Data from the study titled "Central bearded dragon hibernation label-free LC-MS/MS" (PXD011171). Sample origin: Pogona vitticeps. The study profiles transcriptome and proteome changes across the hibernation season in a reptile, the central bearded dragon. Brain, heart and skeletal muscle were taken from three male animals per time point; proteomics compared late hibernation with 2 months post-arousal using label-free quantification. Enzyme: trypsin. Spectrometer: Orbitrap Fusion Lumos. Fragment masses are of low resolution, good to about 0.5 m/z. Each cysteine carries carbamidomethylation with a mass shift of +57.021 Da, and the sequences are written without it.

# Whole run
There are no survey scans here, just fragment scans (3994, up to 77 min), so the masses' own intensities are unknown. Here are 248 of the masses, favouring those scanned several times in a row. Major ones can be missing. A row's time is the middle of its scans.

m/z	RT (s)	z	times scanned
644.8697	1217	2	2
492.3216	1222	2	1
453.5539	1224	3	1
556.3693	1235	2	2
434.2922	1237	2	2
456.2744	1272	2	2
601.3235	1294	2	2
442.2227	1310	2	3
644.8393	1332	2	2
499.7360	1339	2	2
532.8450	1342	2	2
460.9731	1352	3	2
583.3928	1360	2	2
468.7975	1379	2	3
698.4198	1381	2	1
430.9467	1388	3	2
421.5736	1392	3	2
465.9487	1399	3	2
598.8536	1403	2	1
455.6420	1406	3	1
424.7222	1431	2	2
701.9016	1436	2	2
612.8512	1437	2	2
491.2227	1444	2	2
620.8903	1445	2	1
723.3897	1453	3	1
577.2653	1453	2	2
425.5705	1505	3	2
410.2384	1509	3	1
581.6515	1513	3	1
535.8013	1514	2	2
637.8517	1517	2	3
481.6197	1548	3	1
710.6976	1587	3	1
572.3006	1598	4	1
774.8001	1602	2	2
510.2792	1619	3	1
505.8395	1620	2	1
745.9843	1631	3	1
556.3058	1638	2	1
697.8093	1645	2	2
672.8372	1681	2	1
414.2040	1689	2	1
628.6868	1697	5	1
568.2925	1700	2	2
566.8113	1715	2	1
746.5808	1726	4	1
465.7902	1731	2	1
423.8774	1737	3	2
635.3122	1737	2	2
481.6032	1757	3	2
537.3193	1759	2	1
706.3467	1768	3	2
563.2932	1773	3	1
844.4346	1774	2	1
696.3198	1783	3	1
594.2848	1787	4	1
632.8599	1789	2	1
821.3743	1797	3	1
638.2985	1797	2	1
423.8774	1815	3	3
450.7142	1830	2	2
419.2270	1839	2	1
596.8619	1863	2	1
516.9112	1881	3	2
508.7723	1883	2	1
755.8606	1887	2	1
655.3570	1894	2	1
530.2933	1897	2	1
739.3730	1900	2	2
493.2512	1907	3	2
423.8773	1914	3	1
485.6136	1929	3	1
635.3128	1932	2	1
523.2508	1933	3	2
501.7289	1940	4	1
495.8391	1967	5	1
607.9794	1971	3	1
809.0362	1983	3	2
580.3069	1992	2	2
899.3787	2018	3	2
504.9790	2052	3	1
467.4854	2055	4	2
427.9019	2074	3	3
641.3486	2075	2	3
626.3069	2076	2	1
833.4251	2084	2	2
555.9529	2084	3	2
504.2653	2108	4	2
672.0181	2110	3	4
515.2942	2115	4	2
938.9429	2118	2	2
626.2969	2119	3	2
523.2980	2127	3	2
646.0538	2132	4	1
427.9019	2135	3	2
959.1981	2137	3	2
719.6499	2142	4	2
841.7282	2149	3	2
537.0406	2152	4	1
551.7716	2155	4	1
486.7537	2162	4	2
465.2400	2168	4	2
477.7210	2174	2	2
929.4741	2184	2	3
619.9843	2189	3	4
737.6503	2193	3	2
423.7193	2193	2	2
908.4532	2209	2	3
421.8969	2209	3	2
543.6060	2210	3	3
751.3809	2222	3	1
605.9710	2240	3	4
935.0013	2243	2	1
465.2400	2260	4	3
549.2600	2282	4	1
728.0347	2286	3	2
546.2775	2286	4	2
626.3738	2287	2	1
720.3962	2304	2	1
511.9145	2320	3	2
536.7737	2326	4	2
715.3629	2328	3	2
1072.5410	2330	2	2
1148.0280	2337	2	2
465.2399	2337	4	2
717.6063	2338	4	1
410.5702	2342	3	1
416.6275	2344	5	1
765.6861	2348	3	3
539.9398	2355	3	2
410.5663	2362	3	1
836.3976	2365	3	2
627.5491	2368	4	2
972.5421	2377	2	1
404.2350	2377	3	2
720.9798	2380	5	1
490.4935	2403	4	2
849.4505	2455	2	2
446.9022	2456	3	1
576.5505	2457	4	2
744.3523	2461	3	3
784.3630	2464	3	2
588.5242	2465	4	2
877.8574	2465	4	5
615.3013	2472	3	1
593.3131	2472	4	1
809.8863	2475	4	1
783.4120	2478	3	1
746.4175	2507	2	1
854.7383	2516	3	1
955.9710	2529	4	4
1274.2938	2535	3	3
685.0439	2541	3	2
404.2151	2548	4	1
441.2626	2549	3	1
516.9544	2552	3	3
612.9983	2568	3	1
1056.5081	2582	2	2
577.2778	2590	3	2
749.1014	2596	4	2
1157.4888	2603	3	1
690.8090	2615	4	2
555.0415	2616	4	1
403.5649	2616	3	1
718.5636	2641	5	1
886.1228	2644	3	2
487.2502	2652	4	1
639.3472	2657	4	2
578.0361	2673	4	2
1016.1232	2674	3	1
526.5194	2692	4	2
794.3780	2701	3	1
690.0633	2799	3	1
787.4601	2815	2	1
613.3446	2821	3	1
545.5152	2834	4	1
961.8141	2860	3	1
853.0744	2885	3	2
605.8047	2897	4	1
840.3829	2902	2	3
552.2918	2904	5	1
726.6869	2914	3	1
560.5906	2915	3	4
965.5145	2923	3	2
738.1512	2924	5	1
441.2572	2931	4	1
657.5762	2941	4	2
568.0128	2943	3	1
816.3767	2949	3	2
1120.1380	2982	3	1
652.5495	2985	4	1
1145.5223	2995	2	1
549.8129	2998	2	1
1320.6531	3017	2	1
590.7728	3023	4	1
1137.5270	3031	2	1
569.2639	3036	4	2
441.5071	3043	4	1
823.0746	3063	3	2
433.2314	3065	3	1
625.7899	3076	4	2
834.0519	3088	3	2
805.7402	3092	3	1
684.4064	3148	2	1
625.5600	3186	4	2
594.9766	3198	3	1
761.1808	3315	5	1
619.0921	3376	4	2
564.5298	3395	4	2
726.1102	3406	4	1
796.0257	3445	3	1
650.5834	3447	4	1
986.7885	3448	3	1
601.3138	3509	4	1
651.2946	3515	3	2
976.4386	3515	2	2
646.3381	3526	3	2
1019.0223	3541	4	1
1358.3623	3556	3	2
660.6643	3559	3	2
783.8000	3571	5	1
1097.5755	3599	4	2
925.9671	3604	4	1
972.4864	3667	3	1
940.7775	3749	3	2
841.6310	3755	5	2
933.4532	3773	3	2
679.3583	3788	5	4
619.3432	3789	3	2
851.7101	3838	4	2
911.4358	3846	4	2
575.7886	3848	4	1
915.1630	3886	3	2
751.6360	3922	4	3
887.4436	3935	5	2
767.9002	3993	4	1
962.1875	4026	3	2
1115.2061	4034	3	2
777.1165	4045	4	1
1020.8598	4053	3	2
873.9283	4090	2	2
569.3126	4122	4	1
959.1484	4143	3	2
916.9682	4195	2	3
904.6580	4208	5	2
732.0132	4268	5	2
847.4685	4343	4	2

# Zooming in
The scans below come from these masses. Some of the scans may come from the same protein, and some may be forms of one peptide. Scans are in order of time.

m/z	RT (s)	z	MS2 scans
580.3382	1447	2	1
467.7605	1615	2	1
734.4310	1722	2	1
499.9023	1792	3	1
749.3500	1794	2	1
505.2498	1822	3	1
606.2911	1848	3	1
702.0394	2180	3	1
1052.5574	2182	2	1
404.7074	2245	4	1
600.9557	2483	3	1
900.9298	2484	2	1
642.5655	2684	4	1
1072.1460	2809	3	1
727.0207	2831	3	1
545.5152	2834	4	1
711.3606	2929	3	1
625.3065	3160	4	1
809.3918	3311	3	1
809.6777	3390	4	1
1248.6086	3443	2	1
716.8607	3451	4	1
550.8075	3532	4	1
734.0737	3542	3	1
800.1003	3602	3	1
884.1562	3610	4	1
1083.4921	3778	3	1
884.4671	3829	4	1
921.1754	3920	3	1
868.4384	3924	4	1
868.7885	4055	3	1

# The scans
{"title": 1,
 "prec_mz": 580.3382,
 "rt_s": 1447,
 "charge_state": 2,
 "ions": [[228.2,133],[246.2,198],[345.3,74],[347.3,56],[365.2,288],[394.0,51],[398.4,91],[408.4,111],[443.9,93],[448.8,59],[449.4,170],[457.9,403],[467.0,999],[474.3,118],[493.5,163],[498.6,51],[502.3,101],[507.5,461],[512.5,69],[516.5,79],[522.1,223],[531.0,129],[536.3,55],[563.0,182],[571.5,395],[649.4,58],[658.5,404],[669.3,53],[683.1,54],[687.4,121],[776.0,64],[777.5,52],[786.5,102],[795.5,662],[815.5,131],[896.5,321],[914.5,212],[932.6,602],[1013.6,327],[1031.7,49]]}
Match: no peptide assigned

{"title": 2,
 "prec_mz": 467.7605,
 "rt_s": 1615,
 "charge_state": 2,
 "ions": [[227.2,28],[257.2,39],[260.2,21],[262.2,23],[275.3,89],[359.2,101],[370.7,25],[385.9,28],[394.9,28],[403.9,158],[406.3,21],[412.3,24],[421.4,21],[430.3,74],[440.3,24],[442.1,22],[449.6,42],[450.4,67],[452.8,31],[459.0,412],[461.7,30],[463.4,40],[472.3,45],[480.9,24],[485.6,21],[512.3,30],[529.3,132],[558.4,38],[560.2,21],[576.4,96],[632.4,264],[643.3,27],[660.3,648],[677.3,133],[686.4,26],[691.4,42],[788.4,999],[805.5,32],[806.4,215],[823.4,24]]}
Match: SRDIGMKK, highly likely, 95%
Ions assigned: 227.2 -> b2-NH3; 257.2 -> y2-H2O; 275.3 -> y2; 359.2 -> b3; 406.3 -> y3; 459.0 -> parent-H2O 2+; 463.4 -> y4; 472.3 -> b4; 512.3 -> b5-NH3; 529.3 -> b5; 558.4 -> y5-H2O; 576.4 -> y5; 632.4 -> a6; 643.3 -> b6-NH3; 660.3 -> b6; 691.4 -> y6; 788.4 -> b7

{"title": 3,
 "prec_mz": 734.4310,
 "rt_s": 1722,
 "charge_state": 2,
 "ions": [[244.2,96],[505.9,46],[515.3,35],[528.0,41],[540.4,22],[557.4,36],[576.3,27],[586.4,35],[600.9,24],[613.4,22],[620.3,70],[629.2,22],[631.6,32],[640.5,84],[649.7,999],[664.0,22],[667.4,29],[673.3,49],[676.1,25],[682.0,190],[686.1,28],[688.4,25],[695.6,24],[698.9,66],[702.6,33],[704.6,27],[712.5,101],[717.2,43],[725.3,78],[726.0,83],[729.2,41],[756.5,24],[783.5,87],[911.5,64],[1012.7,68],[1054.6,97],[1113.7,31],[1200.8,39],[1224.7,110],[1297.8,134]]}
Match: AVPSTTKAPTKAAPK, almost certain, 99%
Ions assigned: 244.2 -> y2; 600.9 -> y12 2+; 640.5 -> y13-H2O 2+; 649.7 -> y13 2+; 667.4 -> b7-H2O; 698.9 -> y14 2+; 712.5 -> y7; 756.5 -> b8; 783.5 -> y8; 911.5 -> y9; 1012.7 -> y10; 1054.6 -> a11; 1113.7 -> y11; 1200.8 -> y12; 1224.7 -> b13; 1297.8 -> y13

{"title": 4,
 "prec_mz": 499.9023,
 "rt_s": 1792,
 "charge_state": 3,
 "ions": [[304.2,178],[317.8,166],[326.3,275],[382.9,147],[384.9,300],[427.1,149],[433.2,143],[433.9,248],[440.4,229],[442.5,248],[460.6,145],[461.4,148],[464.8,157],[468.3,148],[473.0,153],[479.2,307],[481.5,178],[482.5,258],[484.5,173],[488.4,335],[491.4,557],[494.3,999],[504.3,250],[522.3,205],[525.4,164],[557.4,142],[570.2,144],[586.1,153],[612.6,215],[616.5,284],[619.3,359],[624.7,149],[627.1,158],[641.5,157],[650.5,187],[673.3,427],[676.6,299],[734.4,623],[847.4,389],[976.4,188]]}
Match: KQQHELDDAEER, almost certain, 99%
Ions assigned: 304.2 -> y2; 326.3 -> b5 2+; 382.9 -> b6 2+; 433.2 -> y3; 440.4 -> b7 2+; 504.3 -> y4; 522.3 -> b4; 557.4 -> y9 2+; 619.3 -> y5; 734.4 -> y6; 847.4 -> y7; 976.4 -> y8

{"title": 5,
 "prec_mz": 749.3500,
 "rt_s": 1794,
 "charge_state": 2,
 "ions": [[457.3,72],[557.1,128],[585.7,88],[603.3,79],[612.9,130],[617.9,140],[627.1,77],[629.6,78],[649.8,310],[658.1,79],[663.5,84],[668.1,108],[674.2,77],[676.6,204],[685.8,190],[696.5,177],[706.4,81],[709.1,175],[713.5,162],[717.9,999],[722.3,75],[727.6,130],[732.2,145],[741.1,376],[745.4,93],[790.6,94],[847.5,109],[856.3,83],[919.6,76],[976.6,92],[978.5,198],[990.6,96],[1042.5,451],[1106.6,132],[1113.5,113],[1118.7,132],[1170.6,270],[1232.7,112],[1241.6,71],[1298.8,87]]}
Match: KQQHELDDAEER, highly likely, 90%
Ions assigned: 847.5 -> y7; 976.6 -> y8 or b8-H2O; 1113.5 -> y9; 1241.6 -> y10

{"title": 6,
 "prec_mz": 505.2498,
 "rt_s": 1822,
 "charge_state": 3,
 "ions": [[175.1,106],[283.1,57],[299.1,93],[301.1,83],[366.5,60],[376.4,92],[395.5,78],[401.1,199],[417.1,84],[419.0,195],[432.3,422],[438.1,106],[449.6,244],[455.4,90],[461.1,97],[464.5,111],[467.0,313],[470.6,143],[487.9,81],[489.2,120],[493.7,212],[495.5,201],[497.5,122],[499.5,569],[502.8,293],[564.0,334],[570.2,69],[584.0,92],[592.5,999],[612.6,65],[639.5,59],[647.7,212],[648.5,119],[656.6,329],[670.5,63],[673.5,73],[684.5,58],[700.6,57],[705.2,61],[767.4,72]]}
Match: DSQGHEETVVTRR, almost certain, 99%
Ions assigned: 175.1 -> y1; 366.5 -> y6 2+; 376.4 -> y9 3+; 395.5 -> y10 3+; 432.3 -> y3; 438.1 -> y11 3+; 467.0 -> y12 3+; 495.5 -> y8 2+; 499.5 -> parent-H2O 3+; 564.0 -> y9 2+; 592.5 -> y10 2+ or b11 2+; 656.6 -> y11 2+; 670.5 -> b12 2+

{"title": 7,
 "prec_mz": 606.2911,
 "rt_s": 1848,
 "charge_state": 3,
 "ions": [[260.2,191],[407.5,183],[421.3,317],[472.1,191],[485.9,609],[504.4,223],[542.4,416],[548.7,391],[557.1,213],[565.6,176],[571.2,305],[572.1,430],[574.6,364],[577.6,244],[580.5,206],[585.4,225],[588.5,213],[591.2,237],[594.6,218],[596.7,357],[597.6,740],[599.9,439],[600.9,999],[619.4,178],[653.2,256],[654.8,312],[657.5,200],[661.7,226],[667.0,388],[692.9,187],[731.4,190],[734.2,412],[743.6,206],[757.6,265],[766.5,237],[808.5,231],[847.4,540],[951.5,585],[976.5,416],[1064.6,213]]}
Compared with scan 4, the neutral mass is about 319.17 Da heavier. The peaks in common include that scan's y4, y5, y6, y7 and y8. Moved by the same mass, divided by the ion's charge: that scan's b5 2+ to 485.9 (b7 2+ here), b6 2+ to 542.4 (b8 2+ here), b7 2+ to 599.9 (b9 2+ here).
Match: YRKQQHELDDAEER, almost certain, 98%
Ions assigned: 421.3 -> b6 2+; 485.9 -> b7 2+; 504.4 -> y4; 542.4 -> b8 2+; 599.9 -> b9 2+; 619.4 -> y5; 657.5 -> b10 2+; 692.9 -> b11 2+; 734.2 -> y6; 757.6 -> b12 2+; 847.4 -> y7; 976.5 -> y8

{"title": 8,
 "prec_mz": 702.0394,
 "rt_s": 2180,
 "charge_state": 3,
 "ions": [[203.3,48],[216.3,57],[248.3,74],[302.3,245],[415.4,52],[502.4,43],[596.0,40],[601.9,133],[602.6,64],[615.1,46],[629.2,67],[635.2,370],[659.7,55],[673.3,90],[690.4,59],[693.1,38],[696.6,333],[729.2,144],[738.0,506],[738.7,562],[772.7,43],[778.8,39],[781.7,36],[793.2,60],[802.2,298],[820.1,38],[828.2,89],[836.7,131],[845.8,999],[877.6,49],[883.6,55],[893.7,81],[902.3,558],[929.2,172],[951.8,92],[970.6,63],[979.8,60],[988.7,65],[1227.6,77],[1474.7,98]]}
Match: SDVLSKPSQERPFKQETK, highly likely, 90%
Ions assigned: 203.3 -> b2; 248.3 -> y2; 302.3 -> b3; 415.4 -> b4; 502.4 -> b5; 601.9 -> y15 3+; 673.3 -> y17 3+; 729.2 -> y12-H2O 2+; 738.0 -> y12 2+; 793.2 -> y13-H2O 2+; 802.2 -> y13 2+; 836.7 -> y14-H2O 2+; 845.8 -> y14 2+; 877.6 -> y7; 902.3 -> y15 2+; 929.2 -> b16 2+; 951.8 -> y16 2+; 970.6 -> b17-H2O 2+; 979.8 -> b17 2+; 1227.6 -> b11; 1474.7 -> y12

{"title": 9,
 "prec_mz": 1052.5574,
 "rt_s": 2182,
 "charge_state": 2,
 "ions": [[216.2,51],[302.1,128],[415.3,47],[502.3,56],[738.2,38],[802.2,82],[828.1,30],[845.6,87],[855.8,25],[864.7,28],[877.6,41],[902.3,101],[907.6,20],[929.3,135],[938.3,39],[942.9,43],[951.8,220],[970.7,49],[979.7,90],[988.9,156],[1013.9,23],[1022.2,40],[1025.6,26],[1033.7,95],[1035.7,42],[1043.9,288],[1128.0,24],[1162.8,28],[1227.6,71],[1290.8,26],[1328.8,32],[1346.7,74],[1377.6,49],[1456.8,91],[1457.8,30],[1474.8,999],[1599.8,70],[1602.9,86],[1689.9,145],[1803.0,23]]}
Same neutral mass as scan 8, in a different charge state and at about the same time. The peaks in common include that scan's b17 2+, y7, y12, y12 2+, y13 2+, y14 2+, y15 2+ and y16 2+.
Match: SDVLSKPSQERPFKQETK, almost certain, 99%
Ions assigned: 302.1 -> b3; 415.3 -> b4; 502.3 -> b5; 738.2 -> y12 2+; 802.2 -> y13 2+; 845.6 -> y14 2+; 864.7 -> b15 2+; 877.6 -> y7; 902.3 -> y15 2+; 929.3 -> b16 2+; 951.8 -> y16 2+; 979.7 -> b17 2+; 1033.7 -> y8; 1043.9 -> parent-H2O 2+; 1162.8 -> y9; 1227.6 -> b11; 1290.8 -> y10; 1456.8 -> y12-H2O; 1474.8 -> y12; 1599.8 -> b14; 1602.9 -> y13; 1689.9 -> y14; 1803.0 -> y15

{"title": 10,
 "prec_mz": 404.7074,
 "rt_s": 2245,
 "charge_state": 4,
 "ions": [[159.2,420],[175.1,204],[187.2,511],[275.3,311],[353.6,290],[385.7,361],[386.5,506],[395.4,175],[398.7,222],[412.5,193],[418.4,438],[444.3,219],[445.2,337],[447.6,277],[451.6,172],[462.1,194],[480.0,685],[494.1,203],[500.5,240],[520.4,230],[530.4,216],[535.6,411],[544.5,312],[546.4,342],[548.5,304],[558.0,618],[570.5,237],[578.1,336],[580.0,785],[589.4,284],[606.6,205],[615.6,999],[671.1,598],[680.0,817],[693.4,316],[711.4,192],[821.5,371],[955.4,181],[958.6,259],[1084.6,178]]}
Match: AGEEAAEHQFTGIKK, almost certain, 99%
Ions assigned: 275.3 -> y2; 445.2 -> y4; 462.1 -> b9 2+; 480.0 -> y8 2+; 535.6 -> b10 2+ or y9-H2O 2+; 544.5 -> y9 2+; 546.4 -> y5; 580.0 -> y10 2+; 606.6 -> y11-H2O 2+ or b12-NH3 2+; 615.6 -> y11 2+; 671.1 -> b13 2+ or y12-H2O 2+; 680.0 -> y12 2+; 693.4 -> y6; 821.5 -> y7; 958.6 -> y8

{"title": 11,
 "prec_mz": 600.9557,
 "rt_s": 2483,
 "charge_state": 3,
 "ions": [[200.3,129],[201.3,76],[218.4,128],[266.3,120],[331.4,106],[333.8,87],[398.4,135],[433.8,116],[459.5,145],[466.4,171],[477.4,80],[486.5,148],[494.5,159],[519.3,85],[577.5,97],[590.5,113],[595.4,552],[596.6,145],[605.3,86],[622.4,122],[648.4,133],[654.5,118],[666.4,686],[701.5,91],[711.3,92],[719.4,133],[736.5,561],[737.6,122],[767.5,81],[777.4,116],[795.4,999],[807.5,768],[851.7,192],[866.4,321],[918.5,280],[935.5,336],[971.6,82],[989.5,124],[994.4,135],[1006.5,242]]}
Match: HQAEEAEAQANQYLAK, almost certain, 99%
Ions assigned: 218.4 -> y2; 266.3 -> b2; 331.4 -> y3; 333.8 -> b6 2+; 398.4 -> b7 2+; 433.8 -> b8 2+; 466.4 -> b4; 477.4 -> y4-NH3; 494.5 -> y4; 590.5 -> b11 2+; 622.4 -> y5; 648.4 -> b6-H2O; 654.5 -> b12 2+; 666.4 -> b6; 736.5 -> y6; 737.6 -> y6 isotope; 767.5 -> a7; 777.4 -> b7-H2O; 795.4 -> b7; 807.5 -> y7; 866.4 -> b8; 918.5 -> y8-NH3; 935.5 -> y8; 994.4 -> b9; 1006.5 -> y9

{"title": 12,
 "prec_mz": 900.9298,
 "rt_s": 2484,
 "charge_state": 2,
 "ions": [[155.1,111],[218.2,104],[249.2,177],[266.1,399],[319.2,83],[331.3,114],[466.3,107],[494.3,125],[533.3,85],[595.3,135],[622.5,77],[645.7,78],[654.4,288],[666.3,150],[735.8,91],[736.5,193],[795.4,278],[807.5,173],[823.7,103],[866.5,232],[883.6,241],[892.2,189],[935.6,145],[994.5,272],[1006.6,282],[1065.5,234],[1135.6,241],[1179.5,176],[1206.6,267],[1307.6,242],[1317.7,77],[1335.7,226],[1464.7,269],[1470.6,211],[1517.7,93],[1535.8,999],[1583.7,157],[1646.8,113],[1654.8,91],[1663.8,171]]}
The same neutral mass as scan 11, at another charge and at about the same time. Shared peaks include scan 11's y2, y3, y4, y5, y6, y7, y8 and y9.
Match: HQAEEAEAQANQYLAK, almost certain, 99%
Ions assigned: 218.2 -> y2; 249.2 -> b2-NH3; 266.1 -> b2; 319.2 -> b3-H2O; 331.3 -> y3; 466.3 -> b4; 494.3 -> y4; 533.3 -> b10 2+; 595.3 -> b5; 622.5 -> y5; 654.4 -> b12 2+; 666.3 -> b6; 735.8 -> b13 2+; 736.5 -> y6; 795.4 -> b7; 807.5 -> y7; 823.7 -> y15-H2O 2+; 866.5 -> b8; 892.2 -> parent-H2O 2+; 935.6 -> y8; 994.5 -> b9; 1006.6 -> y9; 1065.5 -> b10; 1135.6 -> y10; 1179.5 -> b11; 1206.6 -> y11; 1307.6 -> b12; 1317.7 -> y12-H2O; 1335.7 -> y12; 1464.7 -> y13; 1470.6 -> b13; 1517.7 -> y14-H2O; 1535.8 -> y14; 1583.7 -> b14; 1646.8 -> y15-NH3; 1654.8 -> b15; 1663.8 -> y15

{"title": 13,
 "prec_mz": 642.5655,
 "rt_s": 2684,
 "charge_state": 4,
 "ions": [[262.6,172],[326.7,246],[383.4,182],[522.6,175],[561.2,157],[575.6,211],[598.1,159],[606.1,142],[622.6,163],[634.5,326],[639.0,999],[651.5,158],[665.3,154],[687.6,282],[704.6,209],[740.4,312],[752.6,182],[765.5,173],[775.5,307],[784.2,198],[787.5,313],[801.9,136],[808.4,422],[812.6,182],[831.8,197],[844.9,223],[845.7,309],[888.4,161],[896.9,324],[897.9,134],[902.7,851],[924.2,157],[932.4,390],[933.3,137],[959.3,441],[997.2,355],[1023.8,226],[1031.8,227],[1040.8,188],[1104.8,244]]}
Match: KQQHELDDAEERAEIAESQVNK, almost certain, 99%
Ions assigned: 522.6 -> b4; 575.6 -> y5; 598.1 -> b10 2+; 651.5 -> b5; 665.3 -> b17 3+; 687.6 -> y12 2+; 704.6 -> y6; 740.4 -> b12 2+; 775.5 -> y7; 787.5 -> y14 2+; 831.8 -> b14-H2O 2+; 844.9 -> y15 2+; 896.9 -> b15 2+; 902.7 -> y16 2+; 932.4 -> b16 2+; 959.3 -> y17 2+; 997.2 -> b17 2+; 1023.8 -> y18 2+; 1031.8 -> b18-H2O 2+; 1040.8 -> b18 2+; 1104.8 -> b19 2+

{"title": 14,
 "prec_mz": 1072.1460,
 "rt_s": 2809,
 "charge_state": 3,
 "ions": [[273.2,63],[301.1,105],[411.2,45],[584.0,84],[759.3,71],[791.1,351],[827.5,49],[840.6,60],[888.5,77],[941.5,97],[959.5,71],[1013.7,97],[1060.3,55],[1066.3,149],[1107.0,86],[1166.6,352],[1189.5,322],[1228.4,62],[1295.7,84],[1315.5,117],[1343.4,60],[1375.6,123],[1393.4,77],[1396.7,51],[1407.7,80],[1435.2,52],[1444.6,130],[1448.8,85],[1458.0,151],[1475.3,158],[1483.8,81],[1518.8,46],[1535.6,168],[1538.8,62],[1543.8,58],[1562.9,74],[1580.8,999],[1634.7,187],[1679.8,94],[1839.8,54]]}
Match: HYQTTQEADDWCVPSTEPKNTSTYRVT, almost certain, 99%
Ions assigned: 273.2 -> a2; 301.1 -> b2; 411.2 -> b3-H2O; 584.0 -> y10 2+; 791.1 -> y14 2+; 827.5 -> y7; 840.6 -> y15 2+; 888.5 -> b7; 941.5 -> y8; 959.5 -> b8; 1013.7 -> y17 2+; 1066.3 -> parent-H2O 3+; 1166.6 -> y10; 1189.5 -> b10; 1295.7 -> y11; 1343.4 -> y23 2+; 1375.6 -> b11; 1396.7 -> y12; 1448.8 -> y25-H2O 2+; 1458.0 -> y25 2+; 1483.8 -> y13; 1535.6 -> b12; 1562.9 -> y14-H2O; 1580.8 -> y14; 1634.7 -> b13; 1679.8 -> y15; 1839.8 -> y16

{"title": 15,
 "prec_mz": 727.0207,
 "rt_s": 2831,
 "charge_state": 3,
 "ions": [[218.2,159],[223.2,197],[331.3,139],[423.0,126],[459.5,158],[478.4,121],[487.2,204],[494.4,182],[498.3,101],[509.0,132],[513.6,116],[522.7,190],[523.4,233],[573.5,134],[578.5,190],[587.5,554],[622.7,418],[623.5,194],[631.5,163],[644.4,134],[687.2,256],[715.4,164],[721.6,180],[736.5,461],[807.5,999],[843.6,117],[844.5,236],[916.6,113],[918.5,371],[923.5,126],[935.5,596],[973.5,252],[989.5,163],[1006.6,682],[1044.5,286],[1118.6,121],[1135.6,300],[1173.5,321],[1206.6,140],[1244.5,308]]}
Relative to scan 11, the neutral mass is about 378.20 Da heavier. The peaks in common include scan 11's y2, y3, y4, y6, y7, y8 and y9. Shifted by that mass, divided by the ion's charge: scan 11's b2 to 644.4 (b5 here), b4 to 844.5 (b7 here), b6 to 1044.5 (b9 here), b6 2+ to 522.7 (b9 2+ here), b7 to 1173.5 (b10 here).
Match: SYKHQAEEAEAQANQYLAK, almost certain, 99%
Ions assigned: 218.2 -> y2; 223.2 -> a2; 331.3 -> y3; 423.0 -> b7 2+; 487.2 -> b8 2+; 494.4 -> y4; 498.3 -> b4-H2O; 522.7 -> b9 2+; 578.5 -> b10-H2O 2+; 587.5 -> b10 2+; 622.7 -> b11 2+; 644.4 -> b5; 687.2 -> b12 2+; 715.4 -> b6; 736.5 -> y6; 807.5 -> y7; 843.6 -> b15 2+; 844.5 -> b7; 918.5 -> y8-NH3; 935.5 -> y8; 973.5 -> b8; 989.5 -> y9-NH3; 1006.6 -> y9; 1044.5 -> b9; 1118.6 -> y10-NH3; 1135.6 -> y10; 1173.5 -> b10; 1206.6 -> y11; 1244.5 -> b11

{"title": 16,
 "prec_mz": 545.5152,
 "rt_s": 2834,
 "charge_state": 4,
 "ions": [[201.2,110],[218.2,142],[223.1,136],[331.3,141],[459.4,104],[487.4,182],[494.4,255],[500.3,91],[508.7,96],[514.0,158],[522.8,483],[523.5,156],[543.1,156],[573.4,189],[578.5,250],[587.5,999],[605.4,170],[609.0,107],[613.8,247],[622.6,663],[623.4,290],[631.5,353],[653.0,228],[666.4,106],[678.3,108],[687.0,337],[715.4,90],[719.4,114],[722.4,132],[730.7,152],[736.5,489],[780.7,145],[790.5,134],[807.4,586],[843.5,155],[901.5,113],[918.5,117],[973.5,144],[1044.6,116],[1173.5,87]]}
Same neutral mass as scan 15, at another charge and at about the same time. Shared peaks include scan 15's b10 2+, b12 2+, b15 2+, y2, y3, y4, y6 and y7.
Match: SYKHQAEEAEAQANQYLAK, almost certain, 99%
Ions assigned: 201.2 -> y2-NH3; 218.2 -> y2; 223.1 -> a2; 331.3 -> y3; 487.4 -> b8 2+; 494.4 -> y4; 522.8 -> b9 2+; 578.5 -> b10-H2O 2+; 587.5 -> b10 2+; 605.4 -> y5-NH3; 613.8 -> b11-H2O 2+; 622.6 -> b11 2+ or y5; 687.0 -> b12 2+; 715.4 -> b6; 719.4 -> y6-NH3; 722.4 -> b13 2+; 736.5 -> y6; 790.5 -> y7-NH3; 807.4 -> y7; 843.5 -> b15 2+; 918.5 -> y8-NH3; 973.5 -> b8; 1044.6 -> b9; 1173.5 -> b10

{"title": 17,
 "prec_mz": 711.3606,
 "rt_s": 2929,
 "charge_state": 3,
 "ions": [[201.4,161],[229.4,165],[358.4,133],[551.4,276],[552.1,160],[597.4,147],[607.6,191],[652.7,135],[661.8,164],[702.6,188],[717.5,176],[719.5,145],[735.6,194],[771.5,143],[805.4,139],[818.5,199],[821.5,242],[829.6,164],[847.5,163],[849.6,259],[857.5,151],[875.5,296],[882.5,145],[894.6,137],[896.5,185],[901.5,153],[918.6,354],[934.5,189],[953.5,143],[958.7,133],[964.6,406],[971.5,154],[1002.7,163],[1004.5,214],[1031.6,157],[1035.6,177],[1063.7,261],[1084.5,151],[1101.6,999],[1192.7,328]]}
Match: AIGKDNFTAIPEGTNGIEER, highly likely, 90%
Ions assigned: 551.4 -> y10 2+; 717.5 -> y6; 818.5 -> y7; 829.6 -> b8-H2O; 847.5 -> b8; 857.5 -> y8-H2O; 875.5 -> y8; 901.5 -> b9-NH3; 918.6 -> b9; 1004.5 -> y9; 1031.6 -> b10; 1084.5 -> y10-NH3; 1101.6 -> y10

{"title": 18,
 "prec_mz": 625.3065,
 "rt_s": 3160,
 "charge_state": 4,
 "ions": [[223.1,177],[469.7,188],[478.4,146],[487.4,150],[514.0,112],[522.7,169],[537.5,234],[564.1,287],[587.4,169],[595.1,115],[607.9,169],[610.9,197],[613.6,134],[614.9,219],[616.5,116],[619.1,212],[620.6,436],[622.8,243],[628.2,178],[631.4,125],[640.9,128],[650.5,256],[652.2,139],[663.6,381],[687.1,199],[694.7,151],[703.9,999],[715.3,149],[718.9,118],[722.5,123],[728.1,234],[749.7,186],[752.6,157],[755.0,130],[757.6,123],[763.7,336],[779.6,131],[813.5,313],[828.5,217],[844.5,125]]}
Against scan 15, this peptide measures about 319.16 Da heavier. Shared peaks include that scan's b6, b7, b8 2+, b10 2+, b11 2+ and b12 2+. Moved by the same mass: scan 15's y2 to 537.5 (y4 here), y3 to 650.5 (y5 here), y4 to 813.5 (y6 here).
Match: SYKHQAEEAEAQANQYLAKYR, almost certain, 99%
Ions assigned: 223.1 -> a2; 487.4 -> b8 2+; 537.5 -> y4; 564.1 -> y9 2+; 587.4 -> b10 2+; 622.8 -> b11 2+; 628.2 -> y10 2+; 650.5 -> y5; 663.6 -> y11 2+; 687.1 -> b12 2+; 715.3 -> b6; 722.5 -> b13 2+; 728.1 -> y12 2+; 763.7 -> y13 2+; 779.6 -> b14 2+; 813.5 -> y6; 844.5 -> b7

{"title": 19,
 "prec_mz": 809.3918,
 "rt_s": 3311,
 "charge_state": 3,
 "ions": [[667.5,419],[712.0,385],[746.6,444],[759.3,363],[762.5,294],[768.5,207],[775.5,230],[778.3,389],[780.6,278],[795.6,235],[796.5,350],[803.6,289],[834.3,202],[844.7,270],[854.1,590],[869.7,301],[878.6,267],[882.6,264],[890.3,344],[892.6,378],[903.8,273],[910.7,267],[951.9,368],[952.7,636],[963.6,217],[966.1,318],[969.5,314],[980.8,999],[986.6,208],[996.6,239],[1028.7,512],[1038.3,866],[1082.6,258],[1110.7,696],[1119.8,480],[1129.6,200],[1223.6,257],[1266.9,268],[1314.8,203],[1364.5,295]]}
Match: GMYDGPVFDLTTTPKGGTPAGSTR, almost certain, 99%
Ions assigned: 746.6 -> y8; 780.6 -> y16 2+; 803.6 -> y9; 854.1 -> y17 2+; 869.7 -> b17 2+; 903.8 -> y18 2+; 951.9 -> y19 2+; 980.8 -> y20 2+; 1028.7 -> y11; 1038.3 -> y21 2+; 1119.8 -> y22 2+; 1129.6 -> y12; 1314.8 -> y14-NH3

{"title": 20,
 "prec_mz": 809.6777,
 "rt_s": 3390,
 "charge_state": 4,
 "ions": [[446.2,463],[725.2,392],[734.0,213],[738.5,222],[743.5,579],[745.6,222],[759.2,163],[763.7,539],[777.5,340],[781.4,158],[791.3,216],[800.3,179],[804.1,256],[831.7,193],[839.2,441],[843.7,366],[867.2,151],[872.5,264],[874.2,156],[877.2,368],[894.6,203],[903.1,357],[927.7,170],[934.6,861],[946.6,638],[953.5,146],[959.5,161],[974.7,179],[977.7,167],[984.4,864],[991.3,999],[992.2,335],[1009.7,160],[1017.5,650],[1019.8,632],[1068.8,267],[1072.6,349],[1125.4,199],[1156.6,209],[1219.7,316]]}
Match: SVVLMSHLGRPDGVPMPDKFSLEPVSAELK, highly likely, 90%
Ions assigned: 725.2 -> b14 2+; 743.5 -> y7; 839.2 -> b16 2+; 872.5 -> y8; 874.2 -> y24 3+; 894.6 -> y16 2+; 903.1 -> y25 3+; 946.6 -> y26 3+; 984.4 -> y27 3+; 1017.5 -> y28 3+; 1072.6 -> y10; 1156.6 -> y21 2+; 1219.7 -> y11

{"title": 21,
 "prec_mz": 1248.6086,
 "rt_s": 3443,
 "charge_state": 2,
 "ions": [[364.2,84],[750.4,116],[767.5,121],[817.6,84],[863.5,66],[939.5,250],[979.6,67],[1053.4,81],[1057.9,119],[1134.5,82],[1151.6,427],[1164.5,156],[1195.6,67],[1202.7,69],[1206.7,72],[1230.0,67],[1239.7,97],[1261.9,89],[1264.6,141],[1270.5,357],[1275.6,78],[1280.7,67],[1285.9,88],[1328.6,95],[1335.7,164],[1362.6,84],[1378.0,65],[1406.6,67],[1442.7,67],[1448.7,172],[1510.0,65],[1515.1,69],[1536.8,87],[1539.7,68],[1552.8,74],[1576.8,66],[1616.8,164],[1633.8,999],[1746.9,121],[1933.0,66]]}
Match: SFEISGEIPSNALPDGDFKMSVR, almost certain, 99%
Ions assigned: 364.2 -> b3; 750.4 -> b7; 767.5 -> y6; 817.6 -> y15 2+; 863.5 -> b8; 939.5 -> y8; 1134.5 -> y10-NH3; 1151.6 -> y10; 1239.7 -> parent-H2O 2+; 1264.6 -> y11; 1328.6 -> b13-NH3; 1335.7 -> y12; 1442.7 -> b14; 1536.8 -> y14; 1539.7 -> b15-H2O; 1616.8 -> y15-NH3; 1633.8 -> y15; 1746.9 -> y16; 1933.0 -> y18

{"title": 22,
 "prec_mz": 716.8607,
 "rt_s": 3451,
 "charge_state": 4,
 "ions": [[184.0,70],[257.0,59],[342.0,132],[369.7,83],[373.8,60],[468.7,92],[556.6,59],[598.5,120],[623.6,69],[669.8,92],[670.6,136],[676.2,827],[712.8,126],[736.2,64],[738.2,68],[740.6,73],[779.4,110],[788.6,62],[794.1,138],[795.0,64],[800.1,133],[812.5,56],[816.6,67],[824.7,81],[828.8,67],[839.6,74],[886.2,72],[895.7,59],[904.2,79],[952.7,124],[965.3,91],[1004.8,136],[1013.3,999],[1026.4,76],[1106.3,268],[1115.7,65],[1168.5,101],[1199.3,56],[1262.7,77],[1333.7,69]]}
Match: TGPIVWGEPGTNGQHAFYQLIHQGTR, almost certain, 99%
Ions assigned: 598.5 -> y5; 712.8 -> parent-H2O 4+; 736.2 -> y12 2+; 800.1 -> y13 2+ or y21 3+; 812.5 -> a8; 824.7 -> y7; 828.8 -> y14 2+; 952.7 -> y8; 1013.3 -> y18 2+; 1106.3 -> y20 2+; 1115.7 -> y9; 1199.3 -> y21 2+; 1262.7 -> y10; 1333.7 -> y11

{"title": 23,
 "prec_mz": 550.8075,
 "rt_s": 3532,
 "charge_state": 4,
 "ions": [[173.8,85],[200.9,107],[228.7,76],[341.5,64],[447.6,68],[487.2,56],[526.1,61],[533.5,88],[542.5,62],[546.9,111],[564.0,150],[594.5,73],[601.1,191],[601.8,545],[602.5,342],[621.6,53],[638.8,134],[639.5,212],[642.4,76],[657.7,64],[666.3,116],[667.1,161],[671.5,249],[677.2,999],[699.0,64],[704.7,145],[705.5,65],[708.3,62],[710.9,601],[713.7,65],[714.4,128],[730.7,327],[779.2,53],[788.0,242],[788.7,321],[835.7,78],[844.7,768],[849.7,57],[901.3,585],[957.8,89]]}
Match: ATNLLLDKEPLRELFGTNR, almost certain, 99%
Ions assigned: 200.9 -> b4 2+; 594.5 -> y5; 601.1 -> y15 3+; 601.8 -> y10 2+; 638.8 -> y16 3+; 666.3 -> y11 2+; 677.2 -> y17 3+; 730.7 -> y12 2+; 788.0 -> y13 2+; 835.7 -> y14-H2O 2+; 844.7 -> y14 2+; 901.3 -> y15 2+; 957.8 -> y16 2+

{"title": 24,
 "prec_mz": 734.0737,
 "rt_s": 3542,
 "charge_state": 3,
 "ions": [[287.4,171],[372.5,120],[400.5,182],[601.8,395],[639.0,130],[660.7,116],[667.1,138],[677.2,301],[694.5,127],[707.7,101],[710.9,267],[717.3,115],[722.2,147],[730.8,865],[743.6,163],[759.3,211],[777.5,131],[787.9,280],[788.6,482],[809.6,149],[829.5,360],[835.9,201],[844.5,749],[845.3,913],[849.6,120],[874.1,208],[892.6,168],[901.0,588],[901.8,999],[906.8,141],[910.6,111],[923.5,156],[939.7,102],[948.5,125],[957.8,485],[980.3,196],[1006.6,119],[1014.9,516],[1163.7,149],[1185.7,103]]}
Same neutral mass as scan 23, in a different charge state and at about the same time. Recurring here: scan 23's y10 2+, y12 2+, y13 2+, y14 2+, y15 2+, y16 2+, y16 3+ and y17 3+.
Match: ATNLLLDKEPLRELFGTNR, highly likely, 90%
Ions assigned: 601.8 -> y10 2+; 639.0 -> y16 3+; 677.2 -> y17 3+; 730.8 -> y12 2+; 787.9 -> y13 2+; 844.5 -> y14 2+; 901.0 -> y15 2+; 957.8 -> y16 2+; 1014.9 -> y17 2+

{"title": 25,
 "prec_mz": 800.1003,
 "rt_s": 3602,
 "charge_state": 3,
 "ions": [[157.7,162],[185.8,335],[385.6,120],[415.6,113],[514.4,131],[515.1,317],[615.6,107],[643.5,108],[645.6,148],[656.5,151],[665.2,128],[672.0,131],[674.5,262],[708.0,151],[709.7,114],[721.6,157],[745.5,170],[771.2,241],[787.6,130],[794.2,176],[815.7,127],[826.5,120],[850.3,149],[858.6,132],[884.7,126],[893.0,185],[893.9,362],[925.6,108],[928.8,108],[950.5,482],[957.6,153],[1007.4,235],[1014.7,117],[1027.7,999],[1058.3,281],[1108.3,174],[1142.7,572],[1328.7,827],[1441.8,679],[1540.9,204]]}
Match: IAVGSDSDLVIWDPDAVKIVSAK, almost certain, 99%
Ions assigned: 514.4 -> y10 2+ or y14 3+; 645.6 -> y6; 665.2 -> y12 2+; 721.6 -> y13 2+; 745.5 -> b8; 771.2 -> y14 2+; 794.2 -> parent-H2O 3+; 815.7 -> y8; 858.6 -> b9; 928.8 -> y17 2+; 957.6 -> b10; 1027.7 -> y10; 1058.3 -> y20 2+; 1142.7 -> y11; 1328.7 -> y12; 1441.8 -> y13; 1540.9 -> y14

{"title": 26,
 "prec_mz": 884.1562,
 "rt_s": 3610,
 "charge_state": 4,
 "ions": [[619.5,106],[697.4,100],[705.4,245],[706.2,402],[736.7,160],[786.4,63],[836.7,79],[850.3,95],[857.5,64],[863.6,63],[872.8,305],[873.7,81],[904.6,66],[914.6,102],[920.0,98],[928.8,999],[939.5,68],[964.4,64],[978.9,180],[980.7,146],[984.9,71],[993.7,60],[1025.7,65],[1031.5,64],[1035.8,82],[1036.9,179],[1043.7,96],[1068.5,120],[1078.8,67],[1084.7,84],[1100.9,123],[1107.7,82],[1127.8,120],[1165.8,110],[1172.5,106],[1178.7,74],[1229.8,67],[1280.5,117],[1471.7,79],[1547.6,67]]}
Match: YFLCPEEEPDPSTIPSFDPMYGFPERKER, highly likely, 90%
Ions assigned: 619.5 -> y15 3+; 705.4 -> y11 2+; 836.7 -> y13 2+; 928.8 -> y15 2+; 939.5 -> b7; 984.9 -> y16 2+; 1035.8 -> y17 2+; 1068.5 -> b8; 1127.8 -> y19 2+; 1165.8 -> b9; 1280.5 -> b10; 1547.6 -> b13-H2O

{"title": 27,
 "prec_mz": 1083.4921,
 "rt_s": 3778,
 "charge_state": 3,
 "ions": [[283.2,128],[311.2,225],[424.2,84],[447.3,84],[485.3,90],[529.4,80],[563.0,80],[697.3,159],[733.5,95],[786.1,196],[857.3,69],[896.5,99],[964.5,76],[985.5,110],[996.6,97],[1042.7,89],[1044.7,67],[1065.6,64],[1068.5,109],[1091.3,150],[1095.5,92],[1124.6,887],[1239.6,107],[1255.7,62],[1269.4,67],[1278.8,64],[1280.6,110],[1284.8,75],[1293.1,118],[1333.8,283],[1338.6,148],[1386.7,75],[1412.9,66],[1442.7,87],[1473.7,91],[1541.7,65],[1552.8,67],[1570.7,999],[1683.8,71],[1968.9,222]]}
Relative to scan 26, this peptide measures about 285.14 Da lighter. Shared peaks include that scan's b8 and b10. Moved by the same mass, divided by the ion's charge: scan 26's y11 2+ to 563.0 (y9 2+ here), y15 2+ to 786.1 (y13 2+ here).
Match: YFLCPEEEPDPSTIPSFDPMYGFPERK, almost certain, 99%
Ions assigned: 283.2 -> a2; 311.2 -> b2; 424.2 -> b3; 529.4 -> y4; 563.0 -> y9 2+; 733.5 -> y6; 786.1 -> y13 2+; 896.5 -> y7; 996.6 -> b17-H2O 2+; 1042.7 -> y18 2+; 1068.5 -> b8; 1091.3 -> y19 2+; 1124.6 -> y9; 1239.6 -> y10; 1280.6 -> b10; 1284.8 -> y22 2+; 1386.7 -> y11; 1473.7 -> y12; 1552.8 -> y13-H2O; 1570.7 -> y13; 1683.8 -> y14; 1968.9 -> y17

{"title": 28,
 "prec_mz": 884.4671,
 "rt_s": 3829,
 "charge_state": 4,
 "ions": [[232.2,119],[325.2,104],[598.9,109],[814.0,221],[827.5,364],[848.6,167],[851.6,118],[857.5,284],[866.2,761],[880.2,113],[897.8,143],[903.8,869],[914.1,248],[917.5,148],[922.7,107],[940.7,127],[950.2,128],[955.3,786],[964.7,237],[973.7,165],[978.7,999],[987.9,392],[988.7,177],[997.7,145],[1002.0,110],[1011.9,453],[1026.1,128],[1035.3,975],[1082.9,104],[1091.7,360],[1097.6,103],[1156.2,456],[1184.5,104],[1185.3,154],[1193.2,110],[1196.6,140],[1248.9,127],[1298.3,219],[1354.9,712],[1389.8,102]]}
Match: WNTEDKVSHVSTGGGASLELLEGKVLPGVAALSNV, almost certain, 99%
Ions assigned: 232.2 -> y2; 598.9 -> b10 2+; 814.0 -> b16 2+; 827.5 -> y9; 848.6 -> b17-H2O 2+; 857.5 -> b17 2+; 866.2 -> b25 3+; 880.2 -> parent-H2O 4+; 903.8 -> b26 3+; 914.1 -> b18 2+; 940.7 -> y10; 955.3 -> y19 2+; 978.7 -> b19 2+; 987.9 -> b29 3+; 1011.9 -> b30 3+; 1026.1 -> b20-H2O 2+; 1035.3 -> b20 2+ or b31 3+; 1091.7 -> b21 2+; 1097.6 -> b9; 1156.2 -> b22 2+; 1184.5 -> b23 2+; 1196.6 -> b10; 1248.9 -> b24 2+; 1298.3 -> b25 2+; 1354.9 -> b26 2+

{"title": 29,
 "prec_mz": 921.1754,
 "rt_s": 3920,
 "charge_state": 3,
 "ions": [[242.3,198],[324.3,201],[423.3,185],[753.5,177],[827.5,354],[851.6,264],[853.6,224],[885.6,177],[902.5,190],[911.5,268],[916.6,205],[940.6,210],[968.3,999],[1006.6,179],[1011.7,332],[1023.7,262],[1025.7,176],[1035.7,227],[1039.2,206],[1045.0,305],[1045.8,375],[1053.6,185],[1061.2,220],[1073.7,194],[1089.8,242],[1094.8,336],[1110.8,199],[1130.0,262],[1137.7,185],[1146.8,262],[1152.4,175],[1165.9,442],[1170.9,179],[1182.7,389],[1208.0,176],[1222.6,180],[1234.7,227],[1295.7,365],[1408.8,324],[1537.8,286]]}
Compared with scan 28, the neutral mass is about 773.33 Da lighter. Recurring here: that scan's y9 and y10. Moved by the same mass, divided by the ion's charge: scan 28's b9 to 324.3 (b3 here), b10 to 423.3 (b4 here), b26 2+ to 968.3 (b20 2+ here).
Match: VSHVSTGGGASLELLEGKVLPGVAALSNV, almost certain, 99%
Ions assigned: 324.3 -> b3; 423.3 -> b4; 827.5 -> y9; 902.5 -> b19-H2O 2+ or y18-H2O 2+; 911.5 -> b19 2+ or y18 2+; 940.6 -> y10; 968.3 -> b20 2+; 1045.0 -> b22 2+; 1053.6 -> b12; 1094.8 -> b23 2+; 1165.9 -> b25 2+; 1182.7 -> b13; 1222.6 -> b26 2+; 1295.7 -> b14; 1408.8 -> b15; 1537.8 -> b16

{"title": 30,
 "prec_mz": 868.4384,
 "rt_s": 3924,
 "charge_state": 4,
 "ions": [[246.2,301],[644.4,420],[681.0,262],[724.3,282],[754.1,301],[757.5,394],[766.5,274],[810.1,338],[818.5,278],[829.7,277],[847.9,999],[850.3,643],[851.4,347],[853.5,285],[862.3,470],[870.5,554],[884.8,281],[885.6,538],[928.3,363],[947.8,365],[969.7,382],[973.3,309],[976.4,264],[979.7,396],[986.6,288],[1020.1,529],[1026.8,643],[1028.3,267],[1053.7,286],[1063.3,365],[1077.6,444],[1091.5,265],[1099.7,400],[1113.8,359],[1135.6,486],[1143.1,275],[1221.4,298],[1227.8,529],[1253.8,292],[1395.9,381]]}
Match: DVTFLKNCVGPEVEAACANPANGSVILLENLR, highly likely, 90%
Ions assigned: 644.4 -> y5; 681.0 -> b12 2+; 757.5 -> y6; 818.5 -> b7; 853.5 -> y7-NH3; 870.5 -> y7; 969.7 -> y8; 1077.6 -> b9; 1113.8 -> y10; 1227.8 -> y11; 1395.9 -> y13

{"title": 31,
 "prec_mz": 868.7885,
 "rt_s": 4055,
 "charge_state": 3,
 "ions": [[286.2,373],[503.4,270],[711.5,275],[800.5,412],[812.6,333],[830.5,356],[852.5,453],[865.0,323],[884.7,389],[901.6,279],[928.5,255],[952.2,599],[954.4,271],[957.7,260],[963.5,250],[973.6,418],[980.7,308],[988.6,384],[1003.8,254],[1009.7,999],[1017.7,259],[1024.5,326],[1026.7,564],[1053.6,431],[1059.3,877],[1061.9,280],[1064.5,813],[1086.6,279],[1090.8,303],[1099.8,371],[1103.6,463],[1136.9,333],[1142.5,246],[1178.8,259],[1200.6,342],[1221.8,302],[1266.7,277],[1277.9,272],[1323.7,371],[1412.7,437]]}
Match: ALSTLPTIIADNAGYDSADLVSQLR, highly likely, 90%
Ions assigned: 503.4 -> y4; 812.6 -> y15 2+; 830.5 -> y7; 852.5 -> b17 2+; 901.6 -> y8; 963.5 -> b10-H2O; 988.6 -> y9; 1103.6 -> y10; 1266.7 -> y11; 1323.7 -> y12

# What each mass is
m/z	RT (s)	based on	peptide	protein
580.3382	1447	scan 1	unassigned	-
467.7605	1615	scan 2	SRDIGMKK	MYH15
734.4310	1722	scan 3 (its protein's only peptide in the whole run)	AVPSTTKAPTKAAPK	RPL24 (rests on one peptide)
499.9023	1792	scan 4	KQQHELDDAEER	MYH15
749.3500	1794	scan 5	KQQHELDDAEER	MYH15
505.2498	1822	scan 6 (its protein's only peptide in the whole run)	DSQGHEETVVTRR	HAX1 (rests on one peptide)
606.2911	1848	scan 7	YRKQQHELDDAEER	MYH15
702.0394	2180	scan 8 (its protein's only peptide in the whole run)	SDVLSKPSQERPFKQETK	OCIAD1 (rests on one peptide)
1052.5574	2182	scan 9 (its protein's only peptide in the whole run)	SDVLSKPSQERPFKQETK	OCIAD1 (rests on one peptide)
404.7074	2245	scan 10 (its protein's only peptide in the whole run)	AGEEAAEHQFTGIKK	USMG5 (rests on one peptide)
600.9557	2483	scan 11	HQAEEAEAQANQYLAK	MYH15
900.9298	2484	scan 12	HQAEEAEAQANQYLAK	MYH15
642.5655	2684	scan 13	KQQHELDDAEERAEIAESQVNK	MYH15
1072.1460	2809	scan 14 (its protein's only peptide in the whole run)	HYQTTQEADDWCVPSTEPKNTSTYRVT	PDK2 (rests on one peptide)
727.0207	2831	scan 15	SYKHQAEEAEAQANQYLAK	MYH15
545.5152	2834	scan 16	SYKHQAEEAEAQANQYLAK	MYH15
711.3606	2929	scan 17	AIGKDNFTAIPEGTNGIEER	DPYSL3
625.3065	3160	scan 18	SYKHQAEEAEAQANQYLAKYR	MYH15
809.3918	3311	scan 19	GMYDGPVFDLTTTPKGGTPAGSTR	DPYSL3
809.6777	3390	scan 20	SVVLMSHLGRPDGVPMPDKFSLEPVSAELK	PGK1
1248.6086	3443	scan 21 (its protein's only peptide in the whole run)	SFEISGEIPSNALPDGDFKMSVR	Complement C4-B-like (A0ABM5FGV4) (rests on one peptide)
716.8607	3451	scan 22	TGPIVWGEPGTNGQHAFYQLIHQGTR	GPI
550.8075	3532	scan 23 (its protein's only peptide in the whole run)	ATNLLLDKEPLRELFGTNR	PRDX5 (rests on one peptide)
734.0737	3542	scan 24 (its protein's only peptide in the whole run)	ATNLLLDKEPLRELFGTNR	PRDX5 (rests on one peptide)
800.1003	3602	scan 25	IAVGSDSDLVIWDPDAVKIVSAK	DPYSL3
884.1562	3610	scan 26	YFLCPEEEPDPSTIPSFDPMYGFPERKER	NDUFB7
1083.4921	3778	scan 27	YFLCPEEEPDPSTIPSFDPMYGFPERK	NDUFB7
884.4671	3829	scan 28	WNTEDKVSHVSTGGGASLELLEGKVLPGVAALSNV	PGK1
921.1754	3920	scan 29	VSHVSTGGGASLELLEGKVLPGVAALSNV	PGK1
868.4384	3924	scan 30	DVTFLKNCVGPEVEAACANPANGSVILLENLR	PGK1
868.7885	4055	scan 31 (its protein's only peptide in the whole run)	ALSTLPTIIADNAGYDSADLVSQLR	CCT2 (rests on one peptide)

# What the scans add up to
- Scans 2, 4, 5, 7, 11, 12, 13, 15, 16 and 18: 7 peptides of Myosin-15 isoform X1 (MYH15, A0ABM5FX89). These scans cover residues 1877-1919 and 1924-1931 of its 1963 residues.
- Scans 17, 19 and 25: 3 peptides of Dihydropyrimidinase-related protein 3 isoform X1 (DPYSL3, A0A6J0UNJ9). These scans cover residues 443-462, 502-524 and 598-621 of its 671 residues.
- Scans 20, 28, 29 and 30: 4 peptides of Phosphoglycerate kinase (PGK1, A0A6J0SUG5). These scans cover residues 57-86, 92-123 and 383-417 of its 417 residues.
- Scans 26 and 27: 2 peptides of NADH dehydrogenase [ubiquinone] 1 beta subcomplex subunit 7 (NDUFB7, A0A6J0SGI2). These scans cover residues 9-37 of its 127 residues.